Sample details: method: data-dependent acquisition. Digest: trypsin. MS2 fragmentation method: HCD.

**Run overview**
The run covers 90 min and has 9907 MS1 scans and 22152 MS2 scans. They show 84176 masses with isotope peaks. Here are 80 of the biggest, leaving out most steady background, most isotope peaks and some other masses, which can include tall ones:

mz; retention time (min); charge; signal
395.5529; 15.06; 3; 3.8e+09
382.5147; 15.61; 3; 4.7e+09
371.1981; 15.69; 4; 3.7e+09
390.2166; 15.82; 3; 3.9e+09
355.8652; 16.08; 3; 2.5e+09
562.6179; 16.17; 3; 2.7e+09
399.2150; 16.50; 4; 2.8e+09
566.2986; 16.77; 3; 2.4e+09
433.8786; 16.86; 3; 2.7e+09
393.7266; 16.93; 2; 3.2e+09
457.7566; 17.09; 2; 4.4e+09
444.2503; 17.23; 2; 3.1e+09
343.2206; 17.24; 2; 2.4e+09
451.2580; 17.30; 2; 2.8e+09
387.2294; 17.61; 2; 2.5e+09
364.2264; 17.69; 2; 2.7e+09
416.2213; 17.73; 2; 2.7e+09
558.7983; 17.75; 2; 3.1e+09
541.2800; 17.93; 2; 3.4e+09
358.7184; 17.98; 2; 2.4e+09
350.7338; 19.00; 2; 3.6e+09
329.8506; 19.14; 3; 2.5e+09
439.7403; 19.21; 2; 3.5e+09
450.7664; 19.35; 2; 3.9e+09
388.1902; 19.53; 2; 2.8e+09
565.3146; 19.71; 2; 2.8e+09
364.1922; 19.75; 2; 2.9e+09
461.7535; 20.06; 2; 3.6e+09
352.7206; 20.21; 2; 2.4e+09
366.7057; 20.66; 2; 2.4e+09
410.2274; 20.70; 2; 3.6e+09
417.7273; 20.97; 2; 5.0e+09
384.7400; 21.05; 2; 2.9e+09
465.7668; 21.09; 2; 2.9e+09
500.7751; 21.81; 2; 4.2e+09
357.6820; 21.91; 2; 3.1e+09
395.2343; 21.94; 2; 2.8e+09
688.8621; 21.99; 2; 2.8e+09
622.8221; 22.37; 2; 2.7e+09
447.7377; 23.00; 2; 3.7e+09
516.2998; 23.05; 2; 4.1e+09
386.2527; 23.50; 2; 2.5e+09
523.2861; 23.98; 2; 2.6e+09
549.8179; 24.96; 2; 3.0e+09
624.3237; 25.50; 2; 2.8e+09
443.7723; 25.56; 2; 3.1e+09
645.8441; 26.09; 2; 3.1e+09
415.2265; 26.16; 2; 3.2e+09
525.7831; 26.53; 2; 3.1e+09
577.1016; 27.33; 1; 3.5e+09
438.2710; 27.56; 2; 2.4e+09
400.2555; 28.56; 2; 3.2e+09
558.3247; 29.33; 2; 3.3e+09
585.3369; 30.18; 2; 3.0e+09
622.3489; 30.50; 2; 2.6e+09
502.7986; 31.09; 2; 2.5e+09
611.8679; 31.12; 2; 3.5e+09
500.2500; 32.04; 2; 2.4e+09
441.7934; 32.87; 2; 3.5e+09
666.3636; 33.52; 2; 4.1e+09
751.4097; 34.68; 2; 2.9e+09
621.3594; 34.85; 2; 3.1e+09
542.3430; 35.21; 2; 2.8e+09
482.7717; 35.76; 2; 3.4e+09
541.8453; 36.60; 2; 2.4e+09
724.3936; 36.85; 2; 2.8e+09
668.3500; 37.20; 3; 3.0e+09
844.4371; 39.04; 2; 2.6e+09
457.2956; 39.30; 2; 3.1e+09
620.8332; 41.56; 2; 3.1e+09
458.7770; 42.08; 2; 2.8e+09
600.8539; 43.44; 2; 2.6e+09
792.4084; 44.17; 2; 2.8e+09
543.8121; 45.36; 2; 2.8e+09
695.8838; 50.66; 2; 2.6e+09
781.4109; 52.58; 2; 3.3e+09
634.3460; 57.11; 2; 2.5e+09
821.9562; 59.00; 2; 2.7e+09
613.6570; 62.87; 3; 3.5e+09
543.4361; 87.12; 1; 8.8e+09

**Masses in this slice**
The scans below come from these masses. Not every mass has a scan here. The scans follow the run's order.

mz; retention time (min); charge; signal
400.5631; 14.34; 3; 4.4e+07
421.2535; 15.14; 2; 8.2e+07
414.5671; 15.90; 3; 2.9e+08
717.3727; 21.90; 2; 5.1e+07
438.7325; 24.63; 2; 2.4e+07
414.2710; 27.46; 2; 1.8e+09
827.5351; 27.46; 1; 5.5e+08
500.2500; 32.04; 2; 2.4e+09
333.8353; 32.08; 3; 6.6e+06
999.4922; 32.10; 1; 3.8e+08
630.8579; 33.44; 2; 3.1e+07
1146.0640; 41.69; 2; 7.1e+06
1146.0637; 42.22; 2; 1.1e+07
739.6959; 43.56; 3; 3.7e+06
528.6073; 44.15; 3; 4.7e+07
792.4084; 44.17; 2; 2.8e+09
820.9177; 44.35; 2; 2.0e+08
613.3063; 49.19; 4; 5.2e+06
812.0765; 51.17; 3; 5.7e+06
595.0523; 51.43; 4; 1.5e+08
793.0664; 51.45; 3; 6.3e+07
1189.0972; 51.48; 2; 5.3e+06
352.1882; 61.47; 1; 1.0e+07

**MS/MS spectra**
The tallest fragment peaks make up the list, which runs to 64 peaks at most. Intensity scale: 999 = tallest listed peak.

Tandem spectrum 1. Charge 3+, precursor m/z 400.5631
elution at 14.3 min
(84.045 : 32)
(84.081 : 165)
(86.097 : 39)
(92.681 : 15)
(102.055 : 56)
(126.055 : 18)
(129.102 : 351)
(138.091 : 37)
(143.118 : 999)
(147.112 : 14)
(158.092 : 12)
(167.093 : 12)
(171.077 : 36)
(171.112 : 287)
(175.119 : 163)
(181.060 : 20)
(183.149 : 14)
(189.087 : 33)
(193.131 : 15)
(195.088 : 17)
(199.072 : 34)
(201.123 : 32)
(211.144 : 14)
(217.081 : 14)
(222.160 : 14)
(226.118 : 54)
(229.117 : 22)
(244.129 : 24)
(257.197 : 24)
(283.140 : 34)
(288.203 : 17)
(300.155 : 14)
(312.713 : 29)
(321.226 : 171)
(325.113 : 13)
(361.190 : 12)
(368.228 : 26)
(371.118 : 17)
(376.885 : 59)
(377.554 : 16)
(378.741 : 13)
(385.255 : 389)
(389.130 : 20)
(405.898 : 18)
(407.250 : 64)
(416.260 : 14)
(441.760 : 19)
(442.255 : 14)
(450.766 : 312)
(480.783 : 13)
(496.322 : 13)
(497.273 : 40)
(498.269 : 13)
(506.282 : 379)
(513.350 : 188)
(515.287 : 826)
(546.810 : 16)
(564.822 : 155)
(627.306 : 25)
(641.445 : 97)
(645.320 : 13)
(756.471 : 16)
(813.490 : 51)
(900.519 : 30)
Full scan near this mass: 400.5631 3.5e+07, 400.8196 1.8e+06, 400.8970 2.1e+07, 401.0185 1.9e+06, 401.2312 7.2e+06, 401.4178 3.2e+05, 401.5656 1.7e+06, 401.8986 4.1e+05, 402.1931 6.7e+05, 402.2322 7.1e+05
Ranking:
1) AVESGDKKPLR 99%
Marked peaks: y1 (175.119) | y2 (288.203) | y3 (385.255) | y3++ (193.131) | y4 (513.350) | y5 (641.445) | y5++ (321.226) | y6 (756.471) | y6++ (378.741) | y7 (813.490) | y7++ (407.250) | y8 (900.519) | y8++ (450.766) | y9++ (515.287) | y10++ (564.822) | y10+++ (376.885) | b2 (171.112) | b3 (300.155) | y1-NH3 (158.092) | y3-NH3 (368.228) | y4-NH3 (496.322) | y5-NH3++ (312.713) | y8-H2O++ (441.760) | y8-NH3++ (442.255) | y9-H2O++ (506.282) | a2 (143.118) | internal PL-CO (183.149) | internal ES-CO (189.087) | internal ES-H2O (199.072) | internal VE-CO (201.123) | internal PL (211.144) | internal ES (217.081) | internal VE (229.117) | internal DK (244.129) | internal KK (257.197) | internal ESGD (389.130) | immonium E-H2O (84.045) | immonium K-NH3 (84.081) | immonium L/I (86.097) | immonium E (102.055)

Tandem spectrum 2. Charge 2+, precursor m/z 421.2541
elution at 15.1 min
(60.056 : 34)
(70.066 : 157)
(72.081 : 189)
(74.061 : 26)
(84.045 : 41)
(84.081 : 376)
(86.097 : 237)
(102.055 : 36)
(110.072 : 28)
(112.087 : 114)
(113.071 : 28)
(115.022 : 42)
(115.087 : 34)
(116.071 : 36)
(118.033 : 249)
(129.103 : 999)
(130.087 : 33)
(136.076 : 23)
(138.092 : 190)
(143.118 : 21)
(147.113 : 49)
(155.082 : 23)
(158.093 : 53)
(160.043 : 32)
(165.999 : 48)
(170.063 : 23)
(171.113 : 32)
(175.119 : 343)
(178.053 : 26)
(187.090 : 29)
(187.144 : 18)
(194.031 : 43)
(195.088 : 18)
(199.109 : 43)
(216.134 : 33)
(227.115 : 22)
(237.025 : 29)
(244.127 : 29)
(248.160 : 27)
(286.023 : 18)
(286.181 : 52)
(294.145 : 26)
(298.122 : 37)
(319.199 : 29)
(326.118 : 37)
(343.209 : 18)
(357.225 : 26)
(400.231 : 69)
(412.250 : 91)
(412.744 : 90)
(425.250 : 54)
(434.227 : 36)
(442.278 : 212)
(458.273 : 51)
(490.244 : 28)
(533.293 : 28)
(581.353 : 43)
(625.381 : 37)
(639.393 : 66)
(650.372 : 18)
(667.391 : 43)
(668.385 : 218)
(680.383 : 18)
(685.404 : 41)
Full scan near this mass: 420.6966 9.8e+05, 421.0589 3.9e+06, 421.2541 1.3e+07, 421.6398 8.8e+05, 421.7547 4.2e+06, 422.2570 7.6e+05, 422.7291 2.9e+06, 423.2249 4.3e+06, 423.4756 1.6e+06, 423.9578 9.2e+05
Ranking:
1) (cam)-VSRPGLR 70%
Marked peaks: y1 (175.119) | y4 (442.278) | y6++ (343.209) | b2 (244.127) | b3 (400.231) | b6 (667.391) | y1-NH3 (158.093) | y4-NH3 (425.250) | y5-NH3 (581.353) | y6-NH3 (668.385) | a1 (129.103) | a2 (216.134) | a6 (639.393) | p-H2O++ (412.250) | p-NH3++ (412.744) | internal GL-CO (143.118) | internal PG (155.082) | internal GL (171.113) | immonium P (70.066) | immonium V (72.081) | immonium L/I (86.097) | immonium R-NH3 (112.087)

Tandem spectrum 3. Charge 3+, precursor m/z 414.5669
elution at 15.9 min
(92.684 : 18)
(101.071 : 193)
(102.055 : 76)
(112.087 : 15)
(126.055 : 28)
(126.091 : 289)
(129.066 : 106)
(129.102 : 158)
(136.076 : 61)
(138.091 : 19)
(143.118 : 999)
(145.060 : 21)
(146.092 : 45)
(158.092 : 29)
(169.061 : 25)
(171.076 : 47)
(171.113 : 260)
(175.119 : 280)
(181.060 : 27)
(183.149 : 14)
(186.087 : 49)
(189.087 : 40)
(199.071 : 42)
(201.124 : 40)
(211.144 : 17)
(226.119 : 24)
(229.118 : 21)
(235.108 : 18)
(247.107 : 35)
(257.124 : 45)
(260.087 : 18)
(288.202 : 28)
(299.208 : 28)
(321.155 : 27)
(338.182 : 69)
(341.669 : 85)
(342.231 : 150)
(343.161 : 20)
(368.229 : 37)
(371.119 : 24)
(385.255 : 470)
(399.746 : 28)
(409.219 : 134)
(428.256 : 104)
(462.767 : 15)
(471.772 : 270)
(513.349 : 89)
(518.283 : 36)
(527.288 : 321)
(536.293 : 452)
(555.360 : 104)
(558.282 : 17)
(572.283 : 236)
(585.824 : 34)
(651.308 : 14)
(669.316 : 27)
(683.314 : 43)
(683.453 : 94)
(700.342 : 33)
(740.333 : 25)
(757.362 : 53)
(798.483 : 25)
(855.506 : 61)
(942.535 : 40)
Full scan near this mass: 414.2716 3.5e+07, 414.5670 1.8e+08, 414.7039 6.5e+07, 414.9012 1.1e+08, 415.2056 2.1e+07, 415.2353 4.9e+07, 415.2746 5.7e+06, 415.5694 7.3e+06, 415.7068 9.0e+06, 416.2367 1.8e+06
Ranking:
1) AVESGDKK(ac)PLR 50%
2) AVESGDK(ac)KPLR 40%
Marked peaks for the first candidate: y1 (175.119) | y2 (288.202) | y3 (385.255) | y4 (555.360) | y5 (683.453) | y5++ (342.231) | y6 (798.483) | y6++ (399.746) | y7 (855.506) | y7++ (428.256) | y8 (942.535) | y8++ (471.772) | y9++ (536.293) | y10++ (585.824) | b2 (171.113) | y1-NH3 (158.092) | y3-NH3 (368.229) | y8-H2O++ (462.767) | y9-H2O++ (527.288) | b7-H2O (669.316) | a2 (143.118) | internal SG (145.060) | internal PL-CO (183.149) | internal VE-CO (201.124) | internal PL (211.144) | internal VE (229.118) | internal SGD (260.087) | internal KK(ac) (299.208) | immonium E (102.055) | immonium R-NH3 (112.087) | immonium K(ac)-NH3 (126.091)

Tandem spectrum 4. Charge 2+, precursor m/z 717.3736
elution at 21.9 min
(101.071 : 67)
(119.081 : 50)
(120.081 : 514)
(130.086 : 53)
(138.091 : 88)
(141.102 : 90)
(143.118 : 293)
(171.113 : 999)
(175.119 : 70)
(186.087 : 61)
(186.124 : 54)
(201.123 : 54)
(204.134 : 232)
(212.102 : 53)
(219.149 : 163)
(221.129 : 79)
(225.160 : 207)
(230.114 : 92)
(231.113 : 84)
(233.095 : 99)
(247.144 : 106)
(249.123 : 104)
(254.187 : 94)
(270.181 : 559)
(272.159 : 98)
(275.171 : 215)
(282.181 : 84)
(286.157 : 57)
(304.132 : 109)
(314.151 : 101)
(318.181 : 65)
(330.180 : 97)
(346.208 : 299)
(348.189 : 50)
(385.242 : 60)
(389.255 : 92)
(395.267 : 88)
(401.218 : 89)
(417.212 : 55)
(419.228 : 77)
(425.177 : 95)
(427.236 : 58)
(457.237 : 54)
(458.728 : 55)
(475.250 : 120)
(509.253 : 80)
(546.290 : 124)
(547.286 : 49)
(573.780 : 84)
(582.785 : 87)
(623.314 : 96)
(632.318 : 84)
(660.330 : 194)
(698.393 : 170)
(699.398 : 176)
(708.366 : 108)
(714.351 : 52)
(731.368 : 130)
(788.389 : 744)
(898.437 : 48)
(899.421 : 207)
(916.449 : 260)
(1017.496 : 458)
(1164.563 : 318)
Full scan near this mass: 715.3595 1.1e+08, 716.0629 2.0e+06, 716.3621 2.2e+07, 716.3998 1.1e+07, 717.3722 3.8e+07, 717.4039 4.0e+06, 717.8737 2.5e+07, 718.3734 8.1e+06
Ranking: none found

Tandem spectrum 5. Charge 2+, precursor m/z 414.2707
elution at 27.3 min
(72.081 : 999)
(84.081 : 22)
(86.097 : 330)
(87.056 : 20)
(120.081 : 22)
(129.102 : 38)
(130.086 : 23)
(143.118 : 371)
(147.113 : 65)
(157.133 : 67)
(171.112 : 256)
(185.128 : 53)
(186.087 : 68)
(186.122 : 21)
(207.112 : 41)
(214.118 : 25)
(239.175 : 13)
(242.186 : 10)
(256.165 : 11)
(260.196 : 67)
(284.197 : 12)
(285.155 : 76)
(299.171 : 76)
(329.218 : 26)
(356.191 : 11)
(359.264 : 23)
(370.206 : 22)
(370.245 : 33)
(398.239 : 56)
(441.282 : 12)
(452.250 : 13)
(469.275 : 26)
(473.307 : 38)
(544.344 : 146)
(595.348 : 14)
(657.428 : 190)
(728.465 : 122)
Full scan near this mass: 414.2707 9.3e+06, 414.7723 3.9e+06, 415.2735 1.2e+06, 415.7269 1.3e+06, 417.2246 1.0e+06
Ranking:
1) VAIANVLK 99%
Marked peaks: y1 (147.113) | y2 (260.196) | y3 (359.264) | y4 (473.307) | y5 (544.344) | y6 (657.428) | y6++ (329.218) | y7 (728.465) | b2 (171.112) | b3 (284.197) | b5 (469.275) | y1-H2O (129.102) | y1-NH3 (130.086) | y2-H2O (242.186) | b5-NH3 (452.250) | a2 (143.118) | a5 (441.282) | internal AI-CO (157.133) | internal AI (185.128) | internal AN (186.087) | internal NV-CO (186.122) | internal NV (214.118) | internal AIA (256.165) | internal ANV (285.155) | internal IAN (299.171) | internal AIAN (370.206) | internal IANV (398.239) | immonium V (72.081) | immonium K-NH3 (84.081) | immonium L/I (86.097) | immonium N (87.056)

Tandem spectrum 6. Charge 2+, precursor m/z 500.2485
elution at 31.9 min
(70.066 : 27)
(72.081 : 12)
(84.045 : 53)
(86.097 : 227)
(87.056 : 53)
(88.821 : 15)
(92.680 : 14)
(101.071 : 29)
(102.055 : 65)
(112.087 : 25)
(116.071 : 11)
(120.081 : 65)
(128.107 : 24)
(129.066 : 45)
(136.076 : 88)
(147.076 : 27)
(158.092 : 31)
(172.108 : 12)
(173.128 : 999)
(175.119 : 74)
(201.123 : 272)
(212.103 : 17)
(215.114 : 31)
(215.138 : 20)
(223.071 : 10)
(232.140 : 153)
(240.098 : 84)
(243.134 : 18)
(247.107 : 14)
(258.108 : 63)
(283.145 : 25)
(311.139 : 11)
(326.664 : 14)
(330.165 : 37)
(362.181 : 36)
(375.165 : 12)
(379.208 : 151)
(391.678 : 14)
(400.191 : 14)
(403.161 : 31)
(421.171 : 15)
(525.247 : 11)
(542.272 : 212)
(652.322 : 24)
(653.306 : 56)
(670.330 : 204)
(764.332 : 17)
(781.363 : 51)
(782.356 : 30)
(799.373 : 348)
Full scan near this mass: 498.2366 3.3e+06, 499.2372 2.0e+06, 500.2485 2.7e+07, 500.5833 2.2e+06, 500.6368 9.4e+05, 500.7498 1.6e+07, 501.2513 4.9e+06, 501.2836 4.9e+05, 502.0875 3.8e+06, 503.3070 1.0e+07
Ranking:
1) SLEQYFGR 99%
Marked peaks: y1 (175.119) | y2 (232.140) | y3 (379.208) | y4 (542.272) | y5 (670.330) | y6 (799.373) | y6++ (400.191) | b2 (201.123) | b3 (330.165) | y1-NH3 (158.092) | y2-NH3 (215.114) | y3-NH3 (362.181) | y4-NH3 (525.247) | y5-NH3 (653.306) | y6-H2O (781.363) | y6-NH3++ (391.678) | a2 (173.128) | internal LE-CO (215.138) | internal EQ-H2O (240.098) | internal LE (243.134) | internal EQ (258.108) | internal YF-CO (283.145) | internal YF (311.139) | internal EQY-H2O (403.161) | internal EQY (421.171) | immonium E-H2O (84.045) | immonium L/I (86.097) | immonium Q (101.071) | immonium E (102.055) | immonium R-NH3 (112.087) | immonium F (120.081) | immonium Y (136.076)

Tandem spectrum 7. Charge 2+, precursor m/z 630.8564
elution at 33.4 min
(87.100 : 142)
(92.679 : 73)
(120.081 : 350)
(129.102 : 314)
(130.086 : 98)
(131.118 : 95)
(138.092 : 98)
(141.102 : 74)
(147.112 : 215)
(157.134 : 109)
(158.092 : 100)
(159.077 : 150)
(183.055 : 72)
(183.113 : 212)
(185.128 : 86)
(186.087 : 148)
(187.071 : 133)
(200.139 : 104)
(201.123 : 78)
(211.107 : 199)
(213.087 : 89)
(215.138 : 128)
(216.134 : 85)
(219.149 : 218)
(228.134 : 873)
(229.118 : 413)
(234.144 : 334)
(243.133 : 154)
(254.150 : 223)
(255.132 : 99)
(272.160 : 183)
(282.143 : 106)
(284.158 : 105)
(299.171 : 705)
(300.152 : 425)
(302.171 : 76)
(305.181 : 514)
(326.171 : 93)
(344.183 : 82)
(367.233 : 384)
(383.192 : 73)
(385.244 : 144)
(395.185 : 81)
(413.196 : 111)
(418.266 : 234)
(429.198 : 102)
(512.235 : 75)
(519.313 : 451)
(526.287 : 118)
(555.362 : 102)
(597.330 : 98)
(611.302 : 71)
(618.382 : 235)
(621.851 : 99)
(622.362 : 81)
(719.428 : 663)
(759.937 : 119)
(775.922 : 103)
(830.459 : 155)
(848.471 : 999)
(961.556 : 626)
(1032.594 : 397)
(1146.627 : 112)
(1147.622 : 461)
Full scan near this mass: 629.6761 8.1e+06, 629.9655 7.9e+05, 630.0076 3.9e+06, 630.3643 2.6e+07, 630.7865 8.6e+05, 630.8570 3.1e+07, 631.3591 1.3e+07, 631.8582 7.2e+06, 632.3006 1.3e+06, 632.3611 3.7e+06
Ranking:
1) IDALETVTIASK 99%
Marked peaks: y1 (147.112) | y2 (234.144) | y3 (305.181) | y4 (418.266) | y5 (519.313) | y6 (618.382) | y7 (719.428) | y8 (848.471) | y9 (961.556) | y10 (1032.594) | y11 (1147.622) | b2 (229.118) | b3 (300.152) | y1-H2O (129.102) | y1-NH3 (130.086) | y2-H2O (216.134) | y8-H2O (830.459) | b2-H2O (211.107) | b3-H2O (282.143) | a2 (201.123) | a3 (272.160) | p-H2O++ (621.851) | internal AL-CO (157.134) | internal AS (159.077) | internal AL (185.128) | internal DA (187.071) | internal TI (215.138) | internal LE (243.133) | internal TVT-H2O (284.158) | internal TVT (302.171) | internal LET-H2O (326.171) | internal LET (344.183) | internal VTIA (385.244) | internal DALE (429.198)

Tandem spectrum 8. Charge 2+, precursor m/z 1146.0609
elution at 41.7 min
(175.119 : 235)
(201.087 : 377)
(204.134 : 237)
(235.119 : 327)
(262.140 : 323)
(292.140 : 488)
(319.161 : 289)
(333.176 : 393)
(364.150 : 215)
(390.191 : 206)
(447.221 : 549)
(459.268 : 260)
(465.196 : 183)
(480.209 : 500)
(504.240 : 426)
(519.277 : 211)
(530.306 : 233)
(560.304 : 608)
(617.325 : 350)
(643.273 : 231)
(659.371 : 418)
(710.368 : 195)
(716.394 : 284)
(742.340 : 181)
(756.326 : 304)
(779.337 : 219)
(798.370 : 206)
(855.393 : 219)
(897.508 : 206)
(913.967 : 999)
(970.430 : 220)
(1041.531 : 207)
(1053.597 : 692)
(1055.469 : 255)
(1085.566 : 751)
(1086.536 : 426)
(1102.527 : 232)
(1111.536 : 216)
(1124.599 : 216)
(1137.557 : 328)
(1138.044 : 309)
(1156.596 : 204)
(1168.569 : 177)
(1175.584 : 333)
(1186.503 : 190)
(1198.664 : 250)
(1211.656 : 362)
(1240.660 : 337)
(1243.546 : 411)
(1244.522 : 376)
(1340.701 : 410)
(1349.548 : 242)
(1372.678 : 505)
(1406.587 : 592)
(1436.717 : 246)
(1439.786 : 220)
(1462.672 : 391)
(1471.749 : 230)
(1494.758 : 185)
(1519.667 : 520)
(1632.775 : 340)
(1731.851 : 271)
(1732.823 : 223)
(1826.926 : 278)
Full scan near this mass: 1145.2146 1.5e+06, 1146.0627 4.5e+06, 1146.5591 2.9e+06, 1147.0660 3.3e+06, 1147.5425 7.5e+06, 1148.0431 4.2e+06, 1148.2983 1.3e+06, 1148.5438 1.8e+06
Ranking:
1) AEYTPH(cam)VDTGDYIIVLNADK 75%
Marked peaks: y2 (262.140) | y3 (333.176) | y4 (447.221) | y5 (560.304) | y6 (659.371) | y13 (1436.717) | y16 (1826.926) | y16++ (913.967) | b2 (201.087) | b3 (364.150) | b4 (465.196) | b6 (756.326) | b7 (855.393) | b8 (970.430) | b12 (1406.587) | b13 (1519.667) | b14 (1632.775) | p-NH3++ (1137.557)

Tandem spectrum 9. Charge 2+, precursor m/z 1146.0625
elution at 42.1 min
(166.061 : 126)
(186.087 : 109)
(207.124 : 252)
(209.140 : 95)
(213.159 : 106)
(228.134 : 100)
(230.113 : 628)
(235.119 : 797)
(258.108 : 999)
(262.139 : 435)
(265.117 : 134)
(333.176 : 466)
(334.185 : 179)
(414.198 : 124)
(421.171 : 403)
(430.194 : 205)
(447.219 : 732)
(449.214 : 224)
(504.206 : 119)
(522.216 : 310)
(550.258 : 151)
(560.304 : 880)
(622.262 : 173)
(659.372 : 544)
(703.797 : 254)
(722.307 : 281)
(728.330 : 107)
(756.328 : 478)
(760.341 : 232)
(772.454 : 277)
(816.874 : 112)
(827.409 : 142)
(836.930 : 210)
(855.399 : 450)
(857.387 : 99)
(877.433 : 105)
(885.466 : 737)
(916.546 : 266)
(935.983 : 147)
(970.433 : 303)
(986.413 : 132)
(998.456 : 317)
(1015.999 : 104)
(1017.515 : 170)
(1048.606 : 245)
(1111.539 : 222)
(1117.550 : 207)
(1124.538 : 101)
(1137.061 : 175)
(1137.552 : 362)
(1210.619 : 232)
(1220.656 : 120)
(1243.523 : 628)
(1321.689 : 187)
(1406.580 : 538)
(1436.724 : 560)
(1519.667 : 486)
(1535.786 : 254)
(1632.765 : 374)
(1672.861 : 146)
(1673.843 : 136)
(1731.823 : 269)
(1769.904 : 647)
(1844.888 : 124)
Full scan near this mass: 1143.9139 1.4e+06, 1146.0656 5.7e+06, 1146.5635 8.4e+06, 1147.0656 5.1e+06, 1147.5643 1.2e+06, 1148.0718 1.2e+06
Ranking:
1) AE(cam)YTPHVDTGDYIIVLNADK 45%
2) (cam)-AEYTPHVDTGDYIIVLNADK 20%
Marked peaks for the first candidate: y2 (262.139) | y3 (333.176) | y4 (447.219) | y5 (560.304) | y6 (659.372) | y7 (772.454) | y9 (1048.606) | y11 (1220.656) | y12 (1321.689) | y13 (1436.724) | y14 (1535.786) | y15 (1672.861) | y15++ (836.930) | y16 (1769.904) | y16++ (885.466) | y17++ (935.983) | y18++ (1017.515) | b2 (258.108) | b3 (421.171) | b4 (522.216) | b6 (756.328) | b7 (855.399) | b8 (970.433) | b11 (1243.523) | b11++ (622.262) | b12 (1406.580) | b12++ (703.797) | b13 (1519.667) | b13++ (760.341) | b14 (1632.765) | b14++ (816.874) | b15 (1731.823) | b16 (1844.888) | y4-NH3 (430.194) | b4-H2O (504.206) | a2 (230.113) | a6 (728.330) | a7 (827.409) | p-H2O++ (1137.061) | p-NH3++ (1137.552) | internal NA (186.087) | internal PH-CO (207.124) | internal IV (213.159) | internal LN (228.134) | internal PH (235.119) | internal YT (265.117) | internal PHV (334.185) | internal LNAD (414.198) | internal PHVD (449.214) | internal PHVDT (550.258)

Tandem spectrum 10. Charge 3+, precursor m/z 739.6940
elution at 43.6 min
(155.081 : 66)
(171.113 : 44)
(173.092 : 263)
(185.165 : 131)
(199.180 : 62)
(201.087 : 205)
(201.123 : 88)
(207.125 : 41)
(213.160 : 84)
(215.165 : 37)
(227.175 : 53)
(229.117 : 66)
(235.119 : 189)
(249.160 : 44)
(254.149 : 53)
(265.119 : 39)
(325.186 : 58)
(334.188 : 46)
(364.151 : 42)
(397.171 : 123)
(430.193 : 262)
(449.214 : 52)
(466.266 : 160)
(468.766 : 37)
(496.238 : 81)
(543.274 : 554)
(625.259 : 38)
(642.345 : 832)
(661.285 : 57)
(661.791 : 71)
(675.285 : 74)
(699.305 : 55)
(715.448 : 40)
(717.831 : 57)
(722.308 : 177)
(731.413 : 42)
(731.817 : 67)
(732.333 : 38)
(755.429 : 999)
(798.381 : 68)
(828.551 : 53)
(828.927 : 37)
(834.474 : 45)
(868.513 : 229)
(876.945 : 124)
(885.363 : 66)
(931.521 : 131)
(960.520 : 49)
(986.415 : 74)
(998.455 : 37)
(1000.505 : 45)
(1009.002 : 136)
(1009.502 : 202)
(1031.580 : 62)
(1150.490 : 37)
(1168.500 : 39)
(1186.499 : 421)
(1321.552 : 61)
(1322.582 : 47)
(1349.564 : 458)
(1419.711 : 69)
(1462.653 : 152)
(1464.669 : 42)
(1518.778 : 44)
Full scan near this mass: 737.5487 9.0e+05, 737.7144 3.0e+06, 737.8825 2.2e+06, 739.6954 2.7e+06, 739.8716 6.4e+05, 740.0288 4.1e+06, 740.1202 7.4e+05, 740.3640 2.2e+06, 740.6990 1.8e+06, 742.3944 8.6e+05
Ranking:
1) AEYTPHVDTGDYIIVLN(-nh3)ADK 70%
Marked peaks: y4 (430.193) | y5 (543.274) | y6 (642.345) | y7 (755.429) | y8 (868.513) | y9 (1031.580) | y13 (1419.711) | y14 (1518.778) | y16++ (876.945) | y18++ (1009.002) | b2 (201.087) | b3 (364.151) | b6 (699.305) | b7 (798.381) | b11 (1186.499) | b12 (1349.564) | b12++ (675.285) | b13 (1462.653) | b11-H2O (1168.500) | a2 (173.092) | internal IV-CO (185.165) | internal II-CO (199.180) | internal PH-CO (207.125) | internal IV (213.160) | internal II (227.175) | internal PH (235.119) | internal YT (265.119) | internal PHV (334.188) | internal LN(-nh3)AD (397.171) | internal PHVD (449.214) | y18++ isotope (1009.502)

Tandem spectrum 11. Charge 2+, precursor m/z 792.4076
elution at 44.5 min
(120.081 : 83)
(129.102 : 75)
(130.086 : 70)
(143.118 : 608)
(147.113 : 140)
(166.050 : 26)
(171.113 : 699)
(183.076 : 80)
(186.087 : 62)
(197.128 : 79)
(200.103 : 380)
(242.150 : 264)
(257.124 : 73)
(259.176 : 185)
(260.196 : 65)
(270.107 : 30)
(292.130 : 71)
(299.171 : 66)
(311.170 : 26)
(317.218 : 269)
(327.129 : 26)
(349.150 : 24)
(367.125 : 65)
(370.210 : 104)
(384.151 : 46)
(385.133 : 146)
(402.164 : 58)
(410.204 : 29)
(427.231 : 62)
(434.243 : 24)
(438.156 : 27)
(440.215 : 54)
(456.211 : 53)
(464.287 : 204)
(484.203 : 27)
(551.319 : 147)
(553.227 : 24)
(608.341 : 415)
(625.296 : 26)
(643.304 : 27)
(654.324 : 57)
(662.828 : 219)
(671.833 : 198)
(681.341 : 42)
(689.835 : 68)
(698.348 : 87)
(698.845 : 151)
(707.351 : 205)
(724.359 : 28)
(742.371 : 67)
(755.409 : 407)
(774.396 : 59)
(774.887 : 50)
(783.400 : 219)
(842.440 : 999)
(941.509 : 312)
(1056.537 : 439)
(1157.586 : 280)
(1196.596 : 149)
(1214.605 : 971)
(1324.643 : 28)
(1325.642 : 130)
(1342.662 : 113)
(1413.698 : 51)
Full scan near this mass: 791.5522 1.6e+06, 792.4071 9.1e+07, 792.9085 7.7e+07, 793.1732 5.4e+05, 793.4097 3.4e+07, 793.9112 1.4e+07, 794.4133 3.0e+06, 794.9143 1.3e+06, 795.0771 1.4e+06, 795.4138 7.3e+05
Ranking:
1) GLAQGTDVSFGSFGLK 99%
Marked peaks: y1 (147.113) | y2 (260.196) | y3 (317.218) | y4 (464.287) | y5 (551.319) | y6 (608.341) | y7 (755.409) | y8 (842.440) | y9 (941.509) | y10 (1056.537) | y11 (1157.586) | y12 (1214.605) | y13 (1342.662) | y13++ (671.833) | y14 (1413.698) | y14++ (707.351) | b2 (171.113) | b3 (242.150) | b4 (370.210) | b5 (427.231) | b7 (643.304) | b8 (742.371) | y1-H2O (129.102) | y1-NH3 (130.086) | y12-H2O (1196.596) | y13-NH3 (1325.642) | y13-H2O++ (662.828) | y14-H2O++ (698.348) | y14-NH3++ (698.845) | b5-NH3 (410.204) | b7-H2O (625.296) | b8-H2O (724.359) | a2 (143.118) | p-H2O++ (783.400) | internal QG (186.087) | internal AQ (200.103) | internal AQG (257.124) | internal SFG (292.130) | internal GSFG (349.150) | internal QGTD (402.164) | immonium F (120.081)

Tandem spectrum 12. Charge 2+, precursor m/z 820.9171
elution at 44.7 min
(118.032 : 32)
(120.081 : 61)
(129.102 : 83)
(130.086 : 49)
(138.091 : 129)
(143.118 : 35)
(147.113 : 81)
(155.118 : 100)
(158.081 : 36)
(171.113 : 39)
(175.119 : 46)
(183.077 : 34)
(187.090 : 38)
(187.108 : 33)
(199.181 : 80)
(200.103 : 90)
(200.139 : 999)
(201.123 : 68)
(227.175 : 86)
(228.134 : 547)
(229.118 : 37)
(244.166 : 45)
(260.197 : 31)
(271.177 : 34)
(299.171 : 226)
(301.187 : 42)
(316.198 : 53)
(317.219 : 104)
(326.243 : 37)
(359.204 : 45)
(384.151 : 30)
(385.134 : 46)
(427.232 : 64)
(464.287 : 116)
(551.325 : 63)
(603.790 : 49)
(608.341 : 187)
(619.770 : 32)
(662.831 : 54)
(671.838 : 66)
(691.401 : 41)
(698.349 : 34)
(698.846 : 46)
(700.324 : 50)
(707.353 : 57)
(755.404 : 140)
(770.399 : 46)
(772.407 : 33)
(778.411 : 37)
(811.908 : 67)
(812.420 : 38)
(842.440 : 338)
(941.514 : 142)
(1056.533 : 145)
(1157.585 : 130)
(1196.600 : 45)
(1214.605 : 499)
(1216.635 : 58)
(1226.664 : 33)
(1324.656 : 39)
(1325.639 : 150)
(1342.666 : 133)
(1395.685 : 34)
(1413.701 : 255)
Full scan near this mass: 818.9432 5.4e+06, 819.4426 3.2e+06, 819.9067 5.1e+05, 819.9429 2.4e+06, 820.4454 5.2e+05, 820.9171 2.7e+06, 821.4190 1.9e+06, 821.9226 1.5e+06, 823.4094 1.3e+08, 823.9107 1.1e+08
Relative to scan 11, the neutral mass is about 57.02 Da heavier. Shared peaks include that scan's y9, y10, y11, y12, y13, y13++, y14 and y14++. Moved by the same mass: scan 11's b2 to 228.134, b3 to 299.171, b4 to 427.232, b7 to 700.324.
Ranking:
1) (cam)-GLAQGTDVSFGSFGLK 65%
Marked peaks: y1 (147.113) | y2 (260.197) | y3 (317.219) | y4 (464.287) | y6 (608.341) | y7 (755.404) | y8 (842.440) | y9 (941.514) | y10 (1056.533) | y11 (1157.585) | y12 (1214.605) | y13 (1342.666) | y13++ (671.838) | y14 (1413.701) | y14++ (707.353) | b2 (228.134) | b3 (299.171) | b4 (427.232) | b7 (700.324) | y1-H2O (129.102) | y1-NH3 (130.086) | y12-H2O (1196.600) | y13-H2O (1324.656) | y13-NH3 (1325.639) | y13-H2O++ (662.831) | y14-H2O (1395.685) | y14-H2O++ (698.349) | y14-NH3++ (698.846) | a2 (200.139) | a3 (271.177) | p-H2O++ (811.908) | internal GL-CO (143.118) | internal GL (171.113) | internal VS (187.108) | internal AQ (200.103) | immonium F (120.081)

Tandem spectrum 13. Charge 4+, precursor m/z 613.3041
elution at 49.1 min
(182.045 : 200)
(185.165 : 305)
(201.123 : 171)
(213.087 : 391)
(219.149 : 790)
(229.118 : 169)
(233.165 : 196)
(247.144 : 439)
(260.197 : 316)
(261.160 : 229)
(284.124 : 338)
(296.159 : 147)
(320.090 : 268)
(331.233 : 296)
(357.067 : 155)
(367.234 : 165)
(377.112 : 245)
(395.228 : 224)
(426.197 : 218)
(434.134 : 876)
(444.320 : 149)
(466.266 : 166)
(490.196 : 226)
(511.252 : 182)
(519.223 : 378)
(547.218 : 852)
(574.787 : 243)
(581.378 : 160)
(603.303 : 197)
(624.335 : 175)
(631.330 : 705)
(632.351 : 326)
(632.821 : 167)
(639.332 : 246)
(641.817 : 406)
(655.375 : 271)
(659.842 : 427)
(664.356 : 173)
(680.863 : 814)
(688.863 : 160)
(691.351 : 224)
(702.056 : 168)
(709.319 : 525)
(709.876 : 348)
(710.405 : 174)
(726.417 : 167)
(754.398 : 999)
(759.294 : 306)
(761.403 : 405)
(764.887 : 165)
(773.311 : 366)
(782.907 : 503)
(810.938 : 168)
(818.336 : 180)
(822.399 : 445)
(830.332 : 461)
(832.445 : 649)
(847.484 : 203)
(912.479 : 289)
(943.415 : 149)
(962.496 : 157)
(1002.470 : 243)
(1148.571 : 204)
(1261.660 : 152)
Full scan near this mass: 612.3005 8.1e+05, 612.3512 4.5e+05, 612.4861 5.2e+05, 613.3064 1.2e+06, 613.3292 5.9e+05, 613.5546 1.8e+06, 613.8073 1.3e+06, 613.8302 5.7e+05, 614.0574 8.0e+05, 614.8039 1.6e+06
Ranking:
1) (cam)-DM(ox)GGLPDALFVIDADHEHIAIK 70%
2) D(cam)M(ox)GGLPDALFVIDADHEHIAIK 20%
Marked peaks for the first candidate: y2 (260.197) | y3 (331.233) | y4 (444.320) | y5 (581.378) | y7 (847.484) | y8 (962.496) | y10 (1148.571) | y10++ (574.787) | y11 (1261.660) | y11++ (631.330) | y12++ (680.863) | y13++ (754.398) | y14++ (810.938) | b2 (320.090) | b3 (377.112) | b4 (434.134) | b5 (547.218) | b7 (759.294) | b8 (830.332) | b9 (943.415) | a5 (519.223) | internal PDA (284.124)

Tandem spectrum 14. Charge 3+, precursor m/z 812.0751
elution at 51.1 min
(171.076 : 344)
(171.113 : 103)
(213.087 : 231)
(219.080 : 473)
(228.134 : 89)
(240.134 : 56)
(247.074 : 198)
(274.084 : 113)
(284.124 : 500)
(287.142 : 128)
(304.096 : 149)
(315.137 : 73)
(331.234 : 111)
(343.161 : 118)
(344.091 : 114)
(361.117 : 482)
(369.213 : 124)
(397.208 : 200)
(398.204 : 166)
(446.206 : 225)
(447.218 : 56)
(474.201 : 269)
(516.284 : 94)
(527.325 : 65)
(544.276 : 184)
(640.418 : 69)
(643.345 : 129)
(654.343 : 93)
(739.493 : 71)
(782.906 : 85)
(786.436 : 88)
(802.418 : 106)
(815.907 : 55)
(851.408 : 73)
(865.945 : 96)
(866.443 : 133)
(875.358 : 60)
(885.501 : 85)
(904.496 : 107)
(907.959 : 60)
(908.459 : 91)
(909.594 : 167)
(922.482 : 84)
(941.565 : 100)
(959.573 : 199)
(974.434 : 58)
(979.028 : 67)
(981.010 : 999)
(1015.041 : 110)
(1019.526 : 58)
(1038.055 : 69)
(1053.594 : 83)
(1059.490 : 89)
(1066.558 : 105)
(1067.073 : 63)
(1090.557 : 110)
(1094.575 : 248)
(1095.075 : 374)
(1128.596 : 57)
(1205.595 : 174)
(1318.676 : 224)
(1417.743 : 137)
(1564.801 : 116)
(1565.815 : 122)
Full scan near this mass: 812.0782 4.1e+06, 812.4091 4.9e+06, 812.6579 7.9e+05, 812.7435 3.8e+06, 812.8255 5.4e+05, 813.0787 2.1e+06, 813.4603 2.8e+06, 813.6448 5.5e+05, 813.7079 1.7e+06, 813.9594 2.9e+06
Ranking:
1) DMGGLPDALFVIDADH(cam)EHIAIK 30%
2) DMGGLPDALFVIDADHEH(cam)IAIK 30%
3) DMGGLPDALFVIDADHE(cam)HIAIK 10%
Marked peaks for the first candidate: y3 (331.234) | y7 (904.496) | y8 (1019.526) | y9 (1090.557) | y10 (1205.595) | y11 (1318.676) | y12 (1417.743) | y13 (1564.801) | y13++ (782.906) | y17++ (981.010) | y20++ (1094.575) | b2 (247.074) | b3 (304.096) | b4 (361.117) | b5 (474.201) | a2 (219.080) | a5 (446.206) | internal GL (171.113) | internal PD (213.087) | internal GGL (228.134) | internal PDA (284.124) | internal LPDA (397.208) | internal PDALF (544.276) | internal PDALFV (643.345) | y20++ isotope (1095.075) | y13 isotope (1565.815)

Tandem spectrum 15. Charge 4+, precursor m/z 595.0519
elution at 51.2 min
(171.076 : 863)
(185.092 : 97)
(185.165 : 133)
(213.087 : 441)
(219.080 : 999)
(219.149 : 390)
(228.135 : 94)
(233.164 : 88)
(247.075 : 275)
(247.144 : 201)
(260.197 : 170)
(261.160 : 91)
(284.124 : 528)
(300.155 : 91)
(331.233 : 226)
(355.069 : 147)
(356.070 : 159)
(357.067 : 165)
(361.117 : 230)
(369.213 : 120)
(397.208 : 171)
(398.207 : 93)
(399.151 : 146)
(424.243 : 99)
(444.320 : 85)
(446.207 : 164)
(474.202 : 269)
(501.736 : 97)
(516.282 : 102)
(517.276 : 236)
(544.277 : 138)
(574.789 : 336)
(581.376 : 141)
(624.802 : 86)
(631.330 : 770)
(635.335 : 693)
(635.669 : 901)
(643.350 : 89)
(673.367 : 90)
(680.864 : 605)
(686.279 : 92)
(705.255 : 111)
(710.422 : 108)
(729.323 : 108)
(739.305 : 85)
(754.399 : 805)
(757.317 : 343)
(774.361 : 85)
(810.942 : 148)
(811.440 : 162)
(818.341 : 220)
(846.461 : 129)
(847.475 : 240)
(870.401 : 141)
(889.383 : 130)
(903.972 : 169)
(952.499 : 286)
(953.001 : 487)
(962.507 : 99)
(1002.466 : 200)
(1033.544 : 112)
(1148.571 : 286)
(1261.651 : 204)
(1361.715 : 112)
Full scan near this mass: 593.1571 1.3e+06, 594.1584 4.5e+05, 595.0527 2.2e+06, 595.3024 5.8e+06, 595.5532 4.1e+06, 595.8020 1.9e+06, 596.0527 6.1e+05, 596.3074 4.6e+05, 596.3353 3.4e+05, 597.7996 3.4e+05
Ranking:
1) DMGGLPDALFVIDADHEHIAIK 99%
Marked peaks: y2 (260.197) | y3 (331.233) | y4 (444.320) | y5 (581.376) | y6 (710.422) | y7 (847.475) | y7++ (424.243) | y8 (962.507) | y9 (1033.544) | y9++ (517.276) | y10 (1148.571) | y10++ (574.789) | y11 (1261.651) | y11++ (631.330) | y12++ (680.864) | y13++ (754.399) | y14++ (810.942) | y15++ (846.461) | y16++ (903.972) | y17++ (952.499) | y17+++ (635.335) | b2 (247.075) | b4 (361.117) | b5 (474.202) | b7 (686.279) | b8 (757.317) | b9 (870.401) | b8-H2O (739.305) | a2 (219.080) | a5 (446.207) | a8 (729.323) | internal PD-CO (185.092) | internal PD (213.087) | internal FV-CO (219.149) | internal GGL (228.135) | internal LF-CO (233.164) | internal FV (247.144) | internal LF (261.160) | internal PDA (284.124) | internal DAL (300.155) | internal LPDA (397.208) | internal PDALF (544.277) | internal PDALFV (643.350) | y17+++ isotope (635.669) | y14++ isotope (811.440) | y17++ isotope (953.001)

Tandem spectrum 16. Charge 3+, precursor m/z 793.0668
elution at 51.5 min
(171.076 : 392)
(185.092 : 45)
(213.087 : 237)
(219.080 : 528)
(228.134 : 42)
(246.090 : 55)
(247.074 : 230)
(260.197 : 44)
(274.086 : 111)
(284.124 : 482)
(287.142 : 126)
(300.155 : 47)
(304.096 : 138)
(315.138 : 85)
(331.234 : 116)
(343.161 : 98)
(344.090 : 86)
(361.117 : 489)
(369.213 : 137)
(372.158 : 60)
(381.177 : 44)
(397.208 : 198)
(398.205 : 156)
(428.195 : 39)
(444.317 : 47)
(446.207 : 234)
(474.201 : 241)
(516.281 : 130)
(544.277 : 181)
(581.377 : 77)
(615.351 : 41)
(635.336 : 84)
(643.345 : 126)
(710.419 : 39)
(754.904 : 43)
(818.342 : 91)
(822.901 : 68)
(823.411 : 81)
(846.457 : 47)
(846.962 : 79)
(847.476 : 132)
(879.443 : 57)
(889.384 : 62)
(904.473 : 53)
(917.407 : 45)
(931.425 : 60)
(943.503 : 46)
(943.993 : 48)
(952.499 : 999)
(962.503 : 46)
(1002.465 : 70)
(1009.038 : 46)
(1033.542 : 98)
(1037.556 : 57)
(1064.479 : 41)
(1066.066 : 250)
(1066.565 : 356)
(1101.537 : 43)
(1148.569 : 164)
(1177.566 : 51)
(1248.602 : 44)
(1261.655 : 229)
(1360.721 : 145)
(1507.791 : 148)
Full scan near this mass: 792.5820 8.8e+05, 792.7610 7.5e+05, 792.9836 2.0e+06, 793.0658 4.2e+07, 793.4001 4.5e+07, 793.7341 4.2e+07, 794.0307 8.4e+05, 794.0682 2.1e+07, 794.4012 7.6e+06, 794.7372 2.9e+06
Same neutral mass as scan 15, in a different charge state and at about the same time. Recurring here: scan 15's y6, y7, y8, y9, y10, y11, y15++ and y17++.
Ranking:
1) DMGGLPDALFVIDADHEHIAIK 99%
Marked peaks: y2 (260.197) | y3 (331.234) | y4 (444.317) | y5 (581.377) | y6 (710.419) | y7 (847.476) | y8 (962.503) | y9 (1033.542) | y10 (1148.569) | y11 (1261.655) | y12 (1360.721) | y13 (1507.791) | y15++ (846.457) | y17++ (952.499) | y18++ (1009.038) | y19++ (1037.556) | y20++ (1066.066) | b2 (247.074) | b3 (304.096) | b4 (361.117) | b5 (474.201) | y17-NH3++ (943.993) | a2 (219.080) | a5 (446.207) | internal PD-CO (185.092) | internal PD (213.087) | internal GGL (228.134) | internal MGG (246.090) | internal PDA (284.124) | internal DAL (300.155) | internal LPDA (397.208) | internal PDALF (544.277) | internal PDALFV (643.345) | y15++ isotope (846.962) | y20++ isotope (1066.565)

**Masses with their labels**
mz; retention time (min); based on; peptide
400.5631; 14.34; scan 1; AVESGDKKPLR
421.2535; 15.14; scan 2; (cam)-VSRPGLR (uncertain)
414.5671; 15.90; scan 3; AVESGDKK(ac)PLR (site uncertain)
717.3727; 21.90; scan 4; not assigned
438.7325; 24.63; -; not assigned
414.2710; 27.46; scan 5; VAIANVLK
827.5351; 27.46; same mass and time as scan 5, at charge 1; VAIANVLK
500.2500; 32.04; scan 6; SLEQYFGR
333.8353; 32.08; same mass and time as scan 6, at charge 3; SLEQYFGR
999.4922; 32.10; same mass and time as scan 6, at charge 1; SLEQYFGR
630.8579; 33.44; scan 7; IDALETVTIASK
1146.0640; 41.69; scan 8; AEYTPH(cam)VDTGDYIIVLNADK (uncertain)
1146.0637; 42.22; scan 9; AE(cam)YTPHVDTGDYIIVLNADK (only a guess)
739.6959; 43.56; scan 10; AEYTPHVDTGDYIIVLN(-nh3)ADK (uncertain)
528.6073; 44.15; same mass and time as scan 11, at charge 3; GLAQGTDVSFGSFGLK
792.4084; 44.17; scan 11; GLAQGTDVSFGSFGLK
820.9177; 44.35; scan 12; (cam)-GLAQGTDVSFGSFGLK (uncertain)
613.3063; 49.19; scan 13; (cam)-DM(ox)GGLPDALFVIDADHEHIAIK (site uncertain)
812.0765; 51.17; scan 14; DMGGLPDALFVIDADH(cam)EHIAIK (only a guess)
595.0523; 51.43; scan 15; DMGGLPDALFVIDADHEHIAIK
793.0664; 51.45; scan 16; DMGGLPDALFVIDADHEHIAIK
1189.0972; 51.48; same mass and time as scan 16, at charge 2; DMGGLPDALFVIDADHEHIAIK
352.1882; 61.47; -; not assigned